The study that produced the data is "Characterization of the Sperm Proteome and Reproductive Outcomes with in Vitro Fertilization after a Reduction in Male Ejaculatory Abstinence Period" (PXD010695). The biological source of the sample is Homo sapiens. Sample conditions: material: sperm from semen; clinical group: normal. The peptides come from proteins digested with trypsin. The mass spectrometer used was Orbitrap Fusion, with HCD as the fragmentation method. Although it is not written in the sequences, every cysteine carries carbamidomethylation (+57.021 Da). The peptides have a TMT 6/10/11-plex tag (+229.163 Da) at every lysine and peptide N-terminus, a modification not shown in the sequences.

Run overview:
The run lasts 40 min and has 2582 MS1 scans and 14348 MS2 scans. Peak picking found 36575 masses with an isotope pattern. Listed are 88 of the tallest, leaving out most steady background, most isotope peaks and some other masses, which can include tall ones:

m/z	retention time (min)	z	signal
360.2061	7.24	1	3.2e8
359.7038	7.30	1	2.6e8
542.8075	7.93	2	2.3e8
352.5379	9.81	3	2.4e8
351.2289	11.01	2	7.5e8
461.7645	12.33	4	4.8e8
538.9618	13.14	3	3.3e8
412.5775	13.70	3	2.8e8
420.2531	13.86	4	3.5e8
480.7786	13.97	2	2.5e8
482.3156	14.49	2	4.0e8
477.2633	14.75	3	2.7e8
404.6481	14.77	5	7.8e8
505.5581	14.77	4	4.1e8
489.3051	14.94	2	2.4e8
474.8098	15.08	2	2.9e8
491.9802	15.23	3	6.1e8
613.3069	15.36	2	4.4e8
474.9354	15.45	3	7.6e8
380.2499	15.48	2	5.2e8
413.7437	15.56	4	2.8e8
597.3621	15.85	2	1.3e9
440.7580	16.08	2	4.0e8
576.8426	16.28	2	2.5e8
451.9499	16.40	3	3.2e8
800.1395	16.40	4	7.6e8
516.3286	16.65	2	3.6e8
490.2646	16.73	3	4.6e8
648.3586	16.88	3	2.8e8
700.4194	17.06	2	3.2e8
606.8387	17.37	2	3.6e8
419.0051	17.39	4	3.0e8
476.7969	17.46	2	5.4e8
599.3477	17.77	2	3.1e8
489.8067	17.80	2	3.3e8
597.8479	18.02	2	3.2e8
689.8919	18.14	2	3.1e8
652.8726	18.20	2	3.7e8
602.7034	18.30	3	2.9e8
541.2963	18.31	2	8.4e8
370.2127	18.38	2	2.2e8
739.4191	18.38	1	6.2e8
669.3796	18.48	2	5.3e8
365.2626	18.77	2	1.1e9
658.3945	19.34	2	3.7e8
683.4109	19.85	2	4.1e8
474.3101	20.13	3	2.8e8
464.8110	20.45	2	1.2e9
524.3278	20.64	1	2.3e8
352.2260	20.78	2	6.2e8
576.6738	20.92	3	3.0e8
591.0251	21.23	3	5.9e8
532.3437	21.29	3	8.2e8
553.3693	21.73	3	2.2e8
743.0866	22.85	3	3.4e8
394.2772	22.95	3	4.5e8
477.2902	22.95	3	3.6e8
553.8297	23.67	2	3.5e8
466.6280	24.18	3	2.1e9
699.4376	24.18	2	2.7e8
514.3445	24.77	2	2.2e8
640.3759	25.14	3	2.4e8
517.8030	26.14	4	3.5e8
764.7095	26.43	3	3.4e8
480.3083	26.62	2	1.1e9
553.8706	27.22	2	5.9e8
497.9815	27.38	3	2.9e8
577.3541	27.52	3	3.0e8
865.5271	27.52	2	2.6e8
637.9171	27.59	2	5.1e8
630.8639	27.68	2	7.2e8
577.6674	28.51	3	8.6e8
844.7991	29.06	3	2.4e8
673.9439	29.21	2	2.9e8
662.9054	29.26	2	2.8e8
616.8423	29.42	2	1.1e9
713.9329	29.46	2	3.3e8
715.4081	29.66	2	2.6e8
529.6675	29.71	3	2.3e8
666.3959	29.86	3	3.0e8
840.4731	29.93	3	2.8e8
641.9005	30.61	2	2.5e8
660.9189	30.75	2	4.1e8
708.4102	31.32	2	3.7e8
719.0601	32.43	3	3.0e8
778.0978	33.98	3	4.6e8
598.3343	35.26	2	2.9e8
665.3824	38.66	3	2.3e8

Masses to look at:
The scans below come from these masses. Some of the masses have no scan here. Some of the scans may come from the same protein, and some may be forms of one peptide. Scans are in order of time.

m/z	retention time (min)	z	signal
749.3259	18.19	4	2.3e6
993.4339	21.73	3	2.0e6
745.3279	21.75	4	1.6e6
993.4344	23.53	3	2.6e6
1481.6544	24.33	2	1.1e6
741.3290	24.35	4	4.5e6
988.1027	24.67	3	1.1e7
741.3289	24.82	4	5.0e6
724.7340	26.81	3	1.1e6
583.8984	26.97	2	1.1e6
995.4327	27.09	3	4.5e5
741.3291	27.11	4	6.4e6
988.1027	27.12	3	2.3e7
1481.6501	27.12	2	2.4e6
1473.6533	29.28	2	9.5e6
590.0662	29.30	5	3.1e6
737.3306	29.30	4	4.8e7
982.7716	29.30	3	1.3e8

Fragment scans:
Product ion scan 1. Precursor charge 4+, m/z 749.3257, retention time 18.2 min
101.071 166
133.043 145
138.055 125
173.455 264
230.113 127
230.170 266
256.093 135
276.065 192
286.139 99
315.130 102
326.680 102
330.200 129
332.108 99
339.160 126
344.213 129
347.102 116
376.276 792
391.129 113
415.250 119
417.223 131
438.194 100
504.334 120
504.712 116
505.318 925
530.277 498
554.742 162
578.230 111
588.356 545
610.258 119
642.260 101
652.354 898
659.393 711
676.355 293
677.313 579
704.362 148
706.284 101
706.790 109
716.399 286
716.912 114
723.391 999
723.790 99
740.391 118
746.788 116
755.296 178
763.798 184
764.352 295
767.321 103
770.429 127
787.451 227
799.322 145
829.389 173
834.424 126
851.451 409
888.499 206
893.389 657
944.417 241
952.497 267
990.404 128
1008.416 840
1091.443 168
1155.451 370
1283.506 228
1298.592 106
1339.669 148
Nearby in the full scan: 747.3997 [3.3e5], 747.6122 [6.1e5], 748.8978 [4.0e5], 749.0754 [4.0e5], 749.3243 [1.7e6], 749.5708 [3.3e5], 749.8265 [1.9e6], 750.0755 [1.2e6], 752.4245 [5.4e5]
Assigned peaks: 376.276 y(1) | 505.318 y(2) | 652.354 y(3) | 326.680 y(3)++ | 723.391 y(4) | 851.451 y(5) | 952.497 y(6) | 1298.592 y(9) | 344.213 b(1) | 415.250 b(2) | 530.277 b(3) | 1155.451 b(8) | 1283.506 b(9) | 588.356 y(3)-CH4SO | 659.393 y(4)-CH4SO | 787.451 y(5)-CH4SO | 834.424 y(5)-NH3 | 417.223 y(5)-H2O++ | 888.499 y(6)-CH4SO | 286.139 internal-DAV | 315.130 internal-QDA | 332.108 internal-SED | 347.102 internal-DCA | 101.071 imm(Q) | 133.043 imm(C(cam)) | 230.170 tag ion
Possible peptides:
1) NADM[Dioxidation]SEDMQQDAVDCATQAM[Oxidation]EK - 75%
2) NADMSEDM[Dioxidation]QQDAVDCATQAM[Oxidation]EK - 15%
These differ only in where the modification sits.

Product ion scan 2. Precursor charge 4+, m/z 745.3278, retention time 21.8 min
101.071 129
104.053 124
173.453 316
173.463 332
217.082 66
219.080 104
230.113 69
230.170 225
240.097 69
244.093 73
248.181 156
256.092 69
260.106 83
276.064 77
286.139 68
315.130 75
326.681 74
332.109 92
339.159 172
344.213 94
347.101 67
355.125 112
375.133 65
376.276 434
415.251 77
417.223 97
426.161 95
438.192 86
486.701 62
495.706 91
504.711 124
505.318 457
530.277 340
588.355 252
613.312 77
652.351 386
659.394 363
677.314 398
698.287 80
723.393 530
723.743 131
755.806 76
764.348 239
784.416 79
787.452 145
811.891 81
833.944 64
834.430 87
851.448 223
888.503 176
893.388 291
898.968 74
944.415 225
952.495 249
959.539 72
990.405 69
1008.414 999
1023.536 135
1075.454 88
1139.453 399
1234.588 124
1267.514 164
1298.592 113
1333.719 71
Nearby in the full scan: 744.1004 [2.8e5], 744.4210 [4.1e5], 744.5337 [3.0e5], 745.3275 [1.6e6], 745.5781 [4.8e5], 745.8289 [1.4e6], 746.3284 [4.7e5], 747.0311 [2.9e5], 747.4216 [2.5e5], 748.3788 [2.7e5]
Assigned peaks: 376.276 y(1) | 505.318 y(2) | 652.351 y(3) | 326.681 y(3)++ | 723.393 y(4) | 851.448 y(5) | 952.495 y(6) | 1023.536 y(7) | 1298.592 y(9) | 344.213 b(1) | 415.251 b(2) | 530.277 b(3) | 677.314 b(4) | 764.348 b(5) | 893.388 b(6) | 1008.414 b(7) | 1139.453 b(8) | 1267.514 b(9) | 588.355 y(3)-CH4SO | 659.394 y(4)-CH4SO | 787.452 y(5)-CH4SO | 834.430 y(5)-NH3 | 417.223 y(5)-H2O++ | 888.503 y(6)-CH4SO | 959.539 y(7)-CH4SO | 1234.588 y(9)-CH4SO | 613.312 b(4)-CH4SO | 944.415 b(7)-CH4SO | 990.405 b(7)-H2O | 1075.454 b(8)-CH4SO | 217.082 internal-SE | 219.080 internal-AM[Oxidation] | 230.113 internal-TQ | 244.093 internal-QD | 260.106 internal-MQ | 276.064 internal-DC | 286.139 internal-DAV | 315.130 internal-QDA | 332.109 internal-SED | 347.101 internal-DCA | 375.133 internal-DMQ | 101.071 imm(Q) | 104.053 imm(M) | 230.170 tag ion
Possible peptides:
1) NADM[Oxidation]SEDMQQDAVDCATQAM[Oxidation]EK - 99%

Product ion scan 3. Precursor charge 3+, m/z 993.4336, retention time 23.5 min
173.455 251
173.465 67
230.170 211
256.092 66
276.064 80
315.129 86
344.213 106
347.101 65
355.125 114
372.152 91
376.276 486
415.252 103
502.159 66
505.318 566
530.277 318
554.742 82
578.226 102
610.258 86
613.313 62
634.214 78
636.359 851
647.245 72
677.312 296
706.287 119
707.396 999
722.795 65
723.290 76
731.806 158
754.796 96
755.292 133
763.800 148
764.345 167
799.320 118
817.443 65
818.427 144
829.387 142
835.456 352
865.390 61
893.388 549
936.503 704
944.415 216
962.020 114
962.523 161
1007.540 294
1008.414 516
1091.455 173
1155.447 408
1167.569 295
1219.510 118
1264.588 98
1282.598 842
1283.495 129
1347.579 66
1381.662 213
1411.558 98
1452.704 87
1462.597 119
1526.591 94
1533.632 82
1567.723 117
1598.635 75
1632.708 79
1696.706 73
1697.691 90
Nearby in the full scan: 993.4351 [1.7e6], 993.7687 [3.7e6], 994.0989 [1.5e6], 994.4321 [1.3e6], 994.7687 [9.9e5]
The same neutral mass as scan 2, in a different charge state, but 2 min later. A modification may sit on another residue here, which would move the fragments between the two sites. Recurring here: that scan's b(2), b(3), b(4), b(5), b(6), b(7), y(1) and y(2).
Assigned peaks: 376.276 y(1) | 505.318 y(2) | 636.359 y(3) | 707.396 y(4) | 835.456 y(5) | 936.503 y(6) | 1007.540 y(7) | 1167.569 y(8) | 1282.598 y(9) | 1381.662 y(10) | 1452.704 y(11) | 1567.723 y(12) | 344.213 b(1) | 415.252 b(2) | 530.277 b(3) | 677.312 b(4) | 764.345 b(5) | 893.388 b(6) | 1008.414 b(7) | 1155.447 b(8) | 1411.558 b(10) | 1526.591 b(11) | 1696.706 b(13) | 817.443 y(5)-H2O | 818.427 y(5)-NH3 | 1264.588 y(9)-H2O | 613.313 b(4)-CH4SO | 829.387 b(6)-CH4SO | 944.415 b(7)-CH4SO | 1091.455 b(8)-CH4SO | 1219.510 b(9)-CH4SO | 1462.597 b(11)-CH4SO | 1533.632 b(12)-CH4SO | 1632.708 b(13)-CH4SO | 865.390 a(6) | 276.064 internal-DC | 315.129 internal-QDA | 347.101 internal-DCA | 372.152 internal-QQD | 230.170 tag ion
Possible peptides:
1) NADM[Oxidation]SEDM[Oxidation]QQDAVDCATQAMEK - 99%

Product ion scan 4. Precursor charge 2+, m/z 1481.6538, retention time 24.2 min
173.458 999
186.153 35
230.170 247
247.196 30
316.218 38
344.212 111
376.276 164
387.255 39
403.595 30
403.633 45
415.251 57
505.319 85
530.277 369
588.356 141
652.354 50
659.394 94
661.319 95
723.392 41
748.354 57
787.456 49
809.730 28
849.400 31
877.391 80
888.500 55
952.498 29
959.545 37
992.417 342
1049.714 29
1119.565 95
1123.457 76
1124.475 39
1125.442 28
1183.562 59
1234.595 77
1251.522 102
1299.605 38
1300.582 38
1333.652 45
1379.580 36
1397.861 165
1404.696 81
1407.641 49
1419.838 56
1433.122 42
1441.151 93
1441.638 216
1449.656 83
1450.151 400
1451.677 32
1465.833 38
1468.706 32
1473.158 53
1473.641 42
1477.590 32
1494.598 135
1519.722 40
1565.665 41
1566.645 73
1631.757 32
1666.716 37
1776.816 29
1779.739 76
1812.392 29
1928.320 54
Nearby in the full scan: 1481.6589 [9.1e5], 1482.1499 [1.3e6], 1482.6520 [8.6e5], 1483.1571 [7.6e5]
Relative to scan 3, the neutral mass is about 15.99 Da lighter. Shared peaks include that scan's b(1), b(2), b(3), y(1) and y(2). Moved by the same mass: that scan's b(4) to 661.319, b(5) to 748.354, b(6) to 877.391, b(7) to 992.417.
Assigned peaks: 376.276 y(1) | 505.319 y(2) | 652.354 y(3) | 723.392 y(4) | 952.498 y(6) | 1183.562 y(8) | 1468.706 y(11) | 344.212 b(1) | 415.251 b(2) | 530.277 b(3) | 661.319 b(4) | 748.354 b(5) | 877.391 b(6) | 992.417 b(7) | 1123.457 b(8) | 1251.522 b(9) | 1379.580 b(10) | 1494.598 b(11) | 1779.739 b(14) | 588.356 y(3)-CH4SO | 659.394 y(4)-CH4SO | 787.456 y(5)-CH4SO | 888.500 y(6)-CH4SO | 1119.565 y(8)-CH4SO | 1234.595 y(9)-CH4SO | 1404.696 y(11)-CH4SO | 1451.677 y(11)-NH3 | 1519.722 y(12)-CH4SO | 1477.590 b(11)-NH3 | 316.218 a(1) | 387.255 a(2) | 849.400 a(6) | 1449.656 p-CH4SO++ | 230.170 tag ion
Possible peptides:
1) NADMSEDMQQDAVDCATQAM[Oxidation]EK - 99%

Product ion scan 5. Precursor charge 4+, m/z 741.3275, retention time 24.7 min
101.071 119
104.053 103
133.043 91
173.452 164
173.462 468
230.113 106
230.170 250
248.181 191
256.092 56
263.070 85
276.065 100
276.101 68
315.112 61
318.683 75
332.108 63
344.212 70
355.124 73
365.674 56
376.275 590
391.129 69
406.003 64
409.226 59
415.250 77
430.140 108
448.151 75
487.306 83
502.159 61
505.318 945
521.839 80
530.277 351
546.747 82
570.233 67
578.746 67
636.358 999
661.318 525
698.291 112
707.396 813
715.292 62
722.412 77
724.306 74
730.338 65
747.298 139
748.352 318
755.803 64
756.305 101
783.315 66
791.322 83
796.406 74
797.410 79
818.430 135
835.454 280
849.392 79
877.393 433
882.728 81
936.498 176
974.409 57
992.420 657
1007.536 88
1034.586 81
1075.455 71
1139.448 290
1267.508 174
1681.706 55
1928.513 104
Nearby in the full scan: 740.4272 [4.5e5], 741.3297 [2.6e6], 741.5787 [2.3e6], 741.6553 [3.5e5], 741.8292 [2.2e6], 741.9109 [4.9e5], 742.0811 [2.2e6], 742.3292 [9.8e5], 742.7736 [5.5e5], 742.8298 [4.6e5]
Same neutral mass as scan 4, at another charge. A modification may sit on another residue here, which would move the fragments between the two sites. Recurring here: that scan's b(2), b(3), b(4), b(5), b(6), b(7), y(1) and y(2).
Assigned peaks: 376.275 y(1) | 505.318 y(2) | 636.358 y(3) | 318.683 y(3)++ | 707.396 y(4) | 835.454 y(5) | 936.498 y(6) | 1007.536 y(7) | 344.212 b(1) | 415.250 b(2) | 530.277 b(3) | 661.318 b(4) | 748.352 b(5) | 877.393 b(6) | 992.420 b(7) | 1139.448 b(8) | 1267.508 b(9) | 487.306 y(2)-H2O | 818.430 y(5)-NH3 | 409.226 y(5)-H2O++ | 730.338 b(5)-H2O | 974.409 b(7)-H2O | 1075.455 b(8)-CH4SO | 849.392 a(6) | 230.113 internal-TQ | 263.070 internal-DM[Oxidation] | 276.065 internal-DC | 276.101 internal-M[Oxidation]Q | 332.108 internal-SED | 391.129 internal-DM[Oxidation]Q | 448.151 internal-DCAT | 101.071 imm(Q) | 104.053 imm(M) | 133.043 imm(C(cam)) | 230.170 tag ion
Possible peptides:
1) NADMSEDM[Oxidation]QQDAVDCATQAMEK - 99%

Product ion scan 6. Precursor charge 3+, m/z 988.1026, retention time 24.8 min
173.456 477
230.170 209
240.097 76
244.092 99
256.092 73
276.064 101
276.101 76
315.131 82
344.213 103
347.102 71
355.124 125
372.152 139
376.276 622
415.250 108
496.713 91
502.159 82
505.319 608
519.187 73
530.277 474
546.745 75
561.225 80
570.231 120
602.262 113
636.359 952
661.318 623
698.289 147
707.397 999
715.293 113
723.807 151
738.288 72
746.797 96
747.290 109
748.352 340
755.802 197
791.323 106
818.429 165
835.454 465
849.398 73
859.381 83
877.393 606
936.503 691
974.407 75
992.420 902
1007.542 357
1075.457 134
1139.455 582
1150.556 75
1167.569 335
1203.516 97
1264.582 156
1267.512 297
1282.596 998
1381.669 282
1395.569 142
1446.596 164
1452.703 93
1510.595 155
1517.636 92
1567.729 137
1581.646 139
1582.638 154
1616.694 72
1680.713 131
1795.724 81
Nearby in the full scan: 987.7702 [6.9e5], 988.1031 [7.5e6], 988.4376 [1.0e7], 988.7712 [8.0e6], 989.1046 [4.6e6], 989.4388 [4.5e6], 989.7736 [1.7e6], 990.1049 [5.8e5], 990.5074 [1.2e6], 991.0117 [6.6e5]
Same neutral mass as scan 5, at another charge and at about the same time. The peaks in common include scan 5's b(9), y(1), y(2), y(3), y(4), y(5), y(6) and y(7).
Assigned peaks: 376.276 y(1) | 505.319 y(2) | 636.359 y(3) | 707.397 y(4) | 835.454 y(5) | 936.503 y(6) | 1007.542 y(7) | 1167.569 y(8) | 1282.596 y(9) | 1381.669 y(10) | 1452.703 y(11) | 1567.729 y(12) | 344.213 b(1) | 415.250 b(2) | 530.277 b(3) | 661.318 b(4) | 748.352 b(5) | 877.393 b(6) | 992.420 b(7) | 1139.455 b(8) | 1267.512 b(9) | 1395.569 b(10) | 1510.595 b(11) | 1581.646 b(12) | 1680.713 b(13) | 1795.724 b(14) | 818.429 y(5)-NH3 | 1264.582 y(9)-H2O | 859.381 b(6)-H2O | 974.407 b(7)-H2O | 1075.457 b(8)-CH4SO | 1203.516 b(9)-CH4SO | 1446.596 b(11)-CH4SO | 1517.636 b(12)-CH4SO | 849.398 a(6) | 244.092 internal-QD | 276.064 internal-DC | 276.101 internal-M[Oxidation]Q | 315.131 internal-QDA | 347.102 internal-DCA | 372.152 internal-QQD | 519.187 internal-DM[Oxidation]QQ | 230.170 tag ion | 1582.638 b(12) iso1
Possible peptides:
1) NADMSEDM[Oxidation]QQDAVDCATQAMEK - 99%

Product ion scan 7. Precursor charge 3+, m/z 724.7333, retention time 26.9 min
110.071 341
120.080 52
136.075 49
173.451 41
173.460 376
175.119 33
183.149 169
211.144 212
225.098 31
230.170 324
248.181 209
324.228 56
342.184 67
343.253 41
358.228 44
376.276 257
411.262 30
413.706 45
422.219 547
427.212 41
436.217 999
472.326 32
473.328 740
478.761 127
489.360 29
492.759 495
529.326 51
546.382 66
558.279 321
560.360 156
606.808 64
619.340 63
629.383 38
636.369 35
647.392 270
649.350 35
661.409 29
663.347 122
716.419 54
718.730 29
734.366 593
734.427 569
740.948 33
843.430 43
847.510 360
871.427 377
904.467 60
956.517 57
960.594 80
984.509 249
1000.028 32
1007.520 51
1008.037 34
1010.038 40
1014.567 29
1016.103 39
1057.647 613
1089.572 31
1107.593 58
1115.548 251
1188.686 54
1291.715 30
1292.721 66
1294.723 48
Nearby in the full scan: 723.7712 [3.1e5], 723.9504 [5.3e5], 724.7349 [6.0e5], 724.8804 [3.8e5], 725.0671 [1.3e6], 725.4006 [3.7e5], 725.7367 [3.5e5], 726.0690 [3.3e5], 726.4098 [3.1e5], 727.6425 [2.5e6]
Assigned peaks: 376.276 y(1) | 473.328 y(2) | 560.360 y(3) | 647.392 y(4) | 734.427 y(5) | 847.510 y(6) | 960.594 y(7) | 1057.647 y(8) | 529.326 y(8)++ | 1188.686 y(9) | 358.228 b(1) | 619.340 b(3) | 734.366 b(4) | 871.427 b(5) | 436.217 b(5)++ | 984.509 b(6) | 492.759 b(6)++ | 1115.548 b(7) | 558.279 b(7)++ | 606.808 b(8)++ | 663.347 b(9)++ | 629.383 y(4)-H2O | 716.419 y(5)-H2O | 427.212 b(5)-H2O++ | 843.430 a(5) | 956.517 a(6) | 718.730 p-H2O+++ | 183.149 internal-PL-CO | 211.144 internal-PL | 324.228 internal-PLI | 342.184 internal-LMP | 411.262 internal-PLIS | 110.071 imm(H) | 120.080 imm(F) | 230.170 tag ion
Possible peptides:
1) QFNDHLMPLISSSPK - 99%

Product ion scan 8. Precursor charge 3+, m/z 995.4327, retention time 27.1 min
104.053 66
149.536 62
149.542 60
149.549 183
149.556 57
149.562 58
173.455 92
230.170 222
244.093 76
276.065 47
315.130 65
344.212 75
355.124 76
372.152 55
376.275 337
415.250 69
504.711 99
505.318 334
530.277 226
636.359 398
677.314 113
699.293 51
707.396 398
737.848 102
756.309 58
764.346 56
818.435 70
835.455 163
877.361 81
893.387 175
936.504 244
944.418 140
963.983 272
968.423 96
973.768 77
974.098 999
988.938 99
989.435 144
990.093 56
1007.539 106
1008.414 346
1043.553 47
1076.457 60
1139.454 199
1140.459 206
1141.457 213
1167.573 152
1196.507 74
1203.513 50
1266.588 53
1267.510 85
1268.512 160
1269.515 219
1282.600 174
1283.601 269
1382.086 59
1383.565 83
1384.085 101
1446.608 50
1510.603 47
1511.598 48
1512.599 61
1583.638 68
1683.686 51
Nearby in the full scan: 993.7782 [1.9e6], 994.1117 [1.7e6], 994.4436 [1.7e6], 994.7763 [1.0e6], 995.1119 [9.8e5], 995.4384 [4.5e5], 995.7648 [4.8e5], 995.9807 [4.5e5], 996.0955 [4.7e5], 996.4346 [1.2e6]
Compared with scan 2, this peptide measures about 5.99 Da heavier. The peaks in common include scan 2's b(4), b(5), b(6), b(7), b(8), b(9), y(1) and y(2).
Assigned peaks: 376.275 y(1) | 505.318 y(2) | 636.359 y(3) | 707.396 y(4) | 835.455 y(5) | 936.504 y(6) | 1007.539 y(7) | 1167.573 y(8) | 737.848 y(11)++ | 988.938 y(15)++ | 344.212 b(1) | 415.250 b(2) | 530.277 b(3) | 677.314 b(4) | 764.346 b(5) | 893.387 b(6) | 1008.414 b(7) | 1139.454 b(8) | 1267.510 b(9) | 1510.603 b(11) | 818.435 y(5)-NH3 | 944.418 b(7)-CH4SO | 1203.513 b(9)-CH4SO | 1446.608 b(11)-CH4SO | 974.098 p-CH4SO+++ | 989.435 p-H2O+++ | 244.093 internal-QD | 315.130 internal-QDA | 372.152 internal-QQD | 104.053 imm(M) | 230.170 tag ion | 1140.459 b(8) iso1 | 1141.457 b(8) iso2 | 1511.598 b(11) iso1 | 1512.599 b(11) iso2
Possible peptides:
1) NADM[Oxidation]SEDMQQDAVDCATQAMEK, carrying a sodium ion in place of a proton (+21.982 Da) at an undetermined site - 90%

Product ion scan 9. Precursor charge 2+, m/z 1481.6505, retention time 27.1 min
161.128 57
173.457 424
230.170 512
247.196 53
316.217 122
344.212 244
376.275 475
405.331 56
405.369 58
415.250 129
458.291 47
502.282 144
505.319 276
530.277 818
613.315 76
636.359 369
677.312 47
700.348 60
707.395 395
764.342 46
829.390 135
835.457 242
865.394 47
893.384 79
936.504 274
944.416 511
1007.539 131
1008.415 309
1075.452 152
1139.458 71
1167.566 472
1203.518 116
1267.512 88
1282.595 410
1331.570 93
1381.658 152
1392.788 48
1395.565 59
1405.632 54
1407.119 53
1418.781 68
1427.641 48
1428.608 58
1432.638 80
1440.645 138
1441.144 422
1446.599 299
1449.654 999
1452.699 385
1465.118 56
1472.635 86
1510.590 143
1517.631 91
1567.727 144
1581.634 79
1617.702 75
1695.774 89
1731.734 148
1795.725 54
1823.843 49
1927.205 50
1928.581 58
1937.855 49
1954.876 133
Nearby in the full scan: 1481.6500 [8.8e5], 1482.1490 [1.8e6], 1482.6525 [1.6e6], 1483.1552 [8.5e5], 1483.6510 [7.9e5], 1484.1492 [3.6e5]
Same neutral mass as scan 6, in a different charge state, but 2 min later. A modification may sit on another residue here, which would move the fragments between the two sites. Recurring here: that scan's y(5), y(6), y(7), y(8), y(9), y(10), y(11) and y(12).
Assigned peaks: 376.275 y(1) | 505.319 y(2) | 636.359 y(3) | 707.395 y(4) | 835.457 y(5) | 936.504 y(6) | 1007.539 y(7) | 1167.566 y(8) | 1282.595 y(9) | 1381.658 y(10) | 1452.699 y(11) | 1567.727 y(12) | 1695.774 y(13) | 1823.843 y(14) | 1954.876 y(15) | 344.212 b(1) | 415.250 b(2) | 530.277 b(3) | 677.312 b(4) | 764.342 b(5) | 893.384 b(6) | 1008.415 b(7) | 1139.458 b(8) | 1267.512 b(9) | 1395.565 b(10) | 1510.590 b(11) | 1581.634 b(12) | 1795.725 b(14) | 1937.855 y(15)-NH3 | 613.315 b(4)-CH4SO | 700.348 b(5)-CH4SO | 829.390 b(6)-CH4SO | 944.416 b(7)-CH4SO | 1075.452 b(8)-CH4SO | 1203.518 b(9)-CH4SO | 1331.570 b(10)-CH4SO | 1446.599 b(11)-CH4SO | 1517.631 b(12)-CH4SO | 1731.734 b(14)-CH4SO | 316.217 a(1) | 502.282 a(3) | 865.394 a(6) | 1449.654 p-CH4SO++ | 1472.635 p-H2O++ | 230.170 tag ion
Possible peptides:
1) NADM[Oxidation]SEDMQQDAVDCATQAMEK - 99%

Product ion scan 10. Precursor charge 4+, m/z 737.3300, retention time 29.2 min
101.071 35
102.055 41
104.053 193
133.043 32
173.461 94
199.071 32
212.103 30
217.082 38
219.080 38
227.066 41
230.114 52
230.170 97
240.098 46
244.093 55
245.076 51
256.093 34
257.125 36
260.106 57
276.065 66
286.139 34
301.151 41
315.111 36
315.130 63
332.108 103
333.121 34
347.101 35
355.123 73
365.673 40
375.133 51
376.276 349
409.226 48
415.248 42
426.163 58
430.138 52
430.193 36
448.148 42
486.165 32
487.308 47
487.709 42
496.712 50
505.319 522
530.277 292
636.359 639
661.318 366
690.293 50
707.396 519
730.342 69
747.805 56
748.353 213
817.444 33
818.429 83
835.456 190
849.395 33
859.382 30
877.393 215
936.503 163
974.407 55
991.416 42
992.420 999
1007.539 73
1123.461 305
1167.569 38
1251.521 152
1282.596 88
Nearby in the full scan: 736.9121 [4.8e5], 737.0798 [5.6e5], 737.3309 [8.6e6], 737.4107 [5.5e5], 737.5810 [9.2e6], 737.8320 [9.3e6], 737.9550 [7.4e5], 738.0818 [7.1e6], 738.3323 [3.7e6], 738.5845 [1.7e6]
Compared with scan 5, this peptide measures about 15.99 Da lighter. The peaks in common include that scan's b(7), y(1), y(2), y(3), y(4), y(5), y(6) and y(7). Moved by the same mass: that scan's b(8) to 1123.461, b(9) to 1251.521.
Assigned peaks: 376.276 y(1) | 505.319 y(2) | 636.359 y(3) | 707.396 y(4) | 835.456 y(5) | 936.503 y(6) | 1007.539 y(7) | 1167.569 y(8) | 1282.596 y(9) | 415.248 b(2) | 530.277 b(3) | 661.318 b(4) | 748.353 b(5) | 877.393 b(6) | 992.420 b(7) | 1123.461 b(8) | 1251.521 b(9) | 487.308 y(2)-H2O | 817.444 y(5)-H2O | 818.429 y(5)-NH3 | 409.226 y(5)-H2O++ | 730.342 b(5)-H2O | 859.382 b(6)-H2O | 974.407 b(7)-H2O | 849.395 a(6) | 199.071 internal-SE-H2O | 212.103 internal-TQ-H2O | 217.082 internal-SE | 219.080 internal-MS | 227.066 internal-ED-H2O | 230.114 internal-TQ | 244.093 internal-QD | 245.076 internal-ED | 257.125 internal-QQ | 260.106 internal-MQ | 276.065 internal-DC | 286.139 internal-DAV | 301.151 internal-ATQ | 315.111 internal-CAT-H2O | 315.130 internal-QDA | 332.108 internal-SED | 333.121 internal-CAT | 347.101 internal-DCA | 375.133 internal-DMQ | 448.148 internal-DCAT | 101.071 imm(Q) | 102.055 imm(E) | 104.053 imm(M) | 133.043 imm(C(cam)) | 230.170 tag ion
Possible peptides:
1) NADMSEDMQQDAVDCATQAMEK - 99%

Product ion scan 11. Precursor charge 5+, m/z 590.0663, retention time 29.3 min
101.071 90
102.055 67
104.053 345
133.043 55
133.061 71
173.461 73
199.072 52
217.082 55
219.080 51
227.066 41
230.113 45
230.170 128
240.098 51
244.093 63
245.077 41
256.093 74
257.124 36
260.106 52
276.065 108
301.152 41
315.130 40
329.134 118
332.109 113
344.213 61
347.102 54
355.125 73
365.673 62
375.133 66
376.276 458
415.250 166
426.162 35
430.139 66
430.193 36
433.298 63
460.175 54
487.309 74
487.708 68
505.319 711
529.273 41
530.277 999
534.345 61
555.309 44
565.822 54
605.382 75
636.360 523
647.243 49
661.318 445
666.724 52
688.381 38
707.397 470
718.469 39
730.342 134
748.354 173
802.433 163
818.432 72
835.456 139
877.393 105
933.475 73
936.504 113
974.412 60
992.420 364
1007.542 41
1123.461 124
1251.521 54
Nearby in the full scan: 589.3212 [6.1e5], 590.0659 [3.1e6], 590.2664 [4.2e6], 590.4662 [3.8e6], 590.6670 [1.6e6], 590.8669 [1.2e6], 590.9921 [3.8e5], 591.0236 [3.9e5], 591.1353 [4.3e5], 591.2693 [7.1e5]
Same neutral mass as scan 10, in a different charge state and at about the same time. The peaks in common include that scan's b(9), y(1), y(2), y(3), y(4), y(5), y(6) and y(7).
Assigned peaks: 376.276 y(1) | 505.319 y(2) | 636.360 y(3) | 707.397 y(4) | 835.456 y(5) | 936.504 y(6) | 1007.542 y(7) | 344.213 b(1) | 415.250 b(2) | 530.277 b(3) | 661.318 b(4) | 748.354 b(5) | 877.393 b(6) | 992.420 b(7) | 1123.461 b(8) | 1251.521 b(9) | 487.309 y(2)-H2O | 818.432 y(5)-NH3 | 730.342 b(5)-H2O | 974.412 b(7)-H2O | 199.072 internal-SE-H2O | 217.082 internal-SE | 219.080 internal-MS | 227.066 internal-ED-H2O | 230.113 internal-TQ | 244.093 internal-QD | 245.077 internal-ED | 257.124 internal-QQ | 260.106 internal-MQ | 276.065 internal-DC | 301.152 internal-ATQ | 315.130 internal-QDA | 332.109 internal-SED | 347.102 internal-DCA | 375.133 internal-DMQ | 101.071 imm(Q) | 102.055 imm(E) | 104.053 imm(M) | 133.043 imm(C(cam)) | 230.170 tag ion
Possible peptides:
1) NADMSEDMQQDAVDCATQAMEK - 99%

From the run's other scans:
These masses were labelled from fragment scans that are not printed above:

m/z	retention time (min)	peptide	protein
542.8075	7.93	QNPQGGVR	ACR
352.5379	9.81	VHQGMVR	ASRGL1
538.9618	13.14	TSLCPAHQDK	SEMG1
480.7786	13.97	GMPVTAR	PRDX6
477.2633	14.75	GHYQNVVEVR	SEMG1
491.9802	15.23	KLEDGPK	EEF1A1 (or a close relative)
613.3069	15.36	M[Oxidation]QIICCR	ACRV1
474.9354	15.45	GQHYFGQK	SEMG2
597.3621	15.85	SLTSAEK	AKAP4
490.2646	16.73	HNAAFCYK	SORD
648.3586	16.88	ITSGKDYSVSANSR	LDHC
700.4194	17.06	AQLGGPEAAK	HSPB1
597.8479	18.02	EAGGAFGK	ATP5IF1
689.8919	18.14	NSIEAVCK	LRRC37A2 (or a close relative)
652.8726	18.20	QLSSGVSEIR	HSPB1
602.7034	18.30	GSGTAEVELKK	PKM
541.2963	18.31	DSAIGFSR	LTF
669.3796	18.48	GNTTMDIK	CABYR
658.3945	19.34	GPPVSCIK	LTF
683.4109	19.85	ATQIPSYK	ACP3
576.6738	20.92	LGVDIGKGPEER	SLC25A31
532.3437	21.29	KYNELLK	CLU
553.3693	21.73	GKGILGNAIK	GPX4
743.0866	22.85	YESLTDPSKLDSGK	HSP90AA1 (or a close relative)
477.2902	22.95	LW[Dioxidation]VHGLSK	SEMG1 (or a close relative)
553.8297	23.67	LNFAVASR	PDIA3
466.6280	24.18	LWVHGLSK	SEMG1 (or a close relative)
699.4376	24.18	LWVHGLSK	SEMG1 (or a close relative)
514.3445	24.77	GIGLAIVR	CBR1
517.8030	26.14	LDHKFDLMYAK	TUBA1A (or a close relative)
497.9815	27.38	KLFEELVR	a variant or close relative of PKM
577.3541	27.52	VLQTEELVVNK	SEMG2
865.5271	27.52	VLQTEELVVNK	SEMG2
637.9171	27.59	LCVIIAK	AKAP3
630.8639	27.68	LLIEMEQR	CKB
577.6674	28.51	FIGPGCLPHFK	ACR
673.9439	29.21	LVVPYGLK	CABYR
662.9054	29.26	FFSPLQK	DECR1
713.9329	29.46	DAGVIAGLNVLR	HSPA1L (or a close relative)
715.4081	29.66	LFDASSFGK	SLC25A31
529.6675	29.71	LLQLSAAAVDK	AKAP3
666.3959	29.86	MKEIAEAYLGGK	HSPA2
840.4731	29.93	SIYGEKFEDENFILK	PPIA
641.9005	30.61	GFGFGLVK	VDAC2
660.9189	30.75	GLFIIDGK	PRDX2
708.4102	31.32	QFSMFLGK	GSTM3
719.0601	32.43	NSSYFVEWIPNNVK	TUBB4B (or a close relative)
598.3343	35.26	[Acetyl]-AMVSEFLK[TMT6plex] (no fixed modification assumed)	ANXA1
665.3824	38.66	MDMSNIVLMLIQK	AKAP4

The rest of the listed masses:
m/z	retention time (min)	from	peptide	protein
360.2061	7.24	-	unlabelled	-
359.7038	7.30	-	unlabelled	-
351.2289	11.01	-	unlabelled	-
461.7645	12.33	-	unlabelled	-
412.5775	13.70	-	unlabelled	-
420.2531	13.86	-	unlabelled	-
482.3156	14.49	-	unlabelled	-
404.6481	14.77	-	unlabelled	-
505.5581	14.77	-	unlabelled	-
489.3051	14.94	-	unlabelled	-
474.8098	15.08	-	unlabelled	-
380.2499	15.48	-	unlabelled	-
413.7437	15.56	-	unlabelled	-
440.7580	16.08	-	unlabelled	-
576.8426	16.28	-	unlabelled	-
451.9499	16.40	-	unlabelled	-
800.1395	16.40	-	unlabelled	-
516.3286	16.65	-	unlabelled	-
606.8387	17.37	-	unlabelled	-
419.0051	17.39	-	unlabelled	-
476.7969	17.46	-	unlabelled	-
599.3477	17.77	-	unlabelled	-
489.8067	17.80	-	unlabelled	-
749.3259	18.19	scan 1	NADM[Dioxidation]SEDMQQDAVDCATQAM[Oxidation]EK (site uncertain)	DYNLL2
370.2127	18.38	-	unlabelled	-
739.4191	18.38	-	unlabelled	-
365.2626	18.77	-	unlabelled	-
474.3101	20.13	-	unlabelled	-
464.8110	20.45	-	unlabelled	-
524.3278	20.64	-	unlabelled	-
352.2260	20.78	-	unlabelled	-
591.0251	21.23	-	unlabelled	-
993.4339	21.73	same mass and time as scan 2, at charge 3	NADM[Oxidation]SEDMQQDAVDCATQAM[Oxidation]EK	DYNLL2
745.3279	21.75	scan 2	NADM[Oxidation]SEDMQQDAVDCATQAM[Oxidation]EK	DYNLL2
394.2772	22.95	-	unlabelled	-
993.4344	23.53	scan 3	NADM[Oxidation]SEDM[Oxidation]QQDAVDCATQAMEK	DYNLL2
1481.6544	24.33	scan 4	NADMSEDMQQDAVDCATQAM[Oxidation]EK	DYNLL2
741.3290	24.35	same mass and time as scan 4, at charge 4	NADMSEDMQQDAVDCATQAM[Oxidation]EK	DYNLL2
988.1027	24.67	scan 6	NADMSEDM[Oxidation]QQDAVDCATQAMEK	DYNLL2
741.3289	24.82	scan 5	NADMSEDM[Oxidation]QQDAVDCATQAMEK	DYNLL2
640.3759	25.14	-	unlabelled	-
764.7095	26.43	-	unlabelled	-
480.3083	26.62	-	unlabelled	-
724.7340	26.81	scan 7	QFNDHLMPLISSSPK	EXOC5
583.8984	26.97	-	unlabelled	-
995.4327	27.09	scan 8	NADM[Oxidation]SEDMQQDAVDCATQAMEK plus a sodium ion in place of a proton (+21.982 Da), site not determined	DYNLL2
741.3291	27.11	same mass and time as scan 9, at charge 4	NADM[Oxidation]SEDMQQDAVDCATQAMEK	DYNLL2
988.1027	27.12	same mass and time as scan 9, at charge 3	NADM[Oxidation]SEDMQQDAVDCATQAMEK	DYNLL2
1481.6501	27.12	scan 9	NADM[Oxidation]SEDMQQDAVDCATQAMEK	DYNLL2
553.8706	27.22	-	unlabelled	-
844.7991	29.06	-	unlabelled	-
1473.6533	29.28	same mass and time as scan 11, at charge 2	NADMSEDMQQDAVDCATQAMEK	DYNLL2
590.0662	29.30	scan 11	NADMSEDMQQDAVDCATQAMEK	DYNLL2
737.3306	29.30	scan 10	NADMSEDMQQDAVDCATQAMEK	DYNLL2
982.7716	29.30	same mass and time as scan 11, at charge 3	NADMSEDMQQDAVDCATQAMEK	DYNLL2
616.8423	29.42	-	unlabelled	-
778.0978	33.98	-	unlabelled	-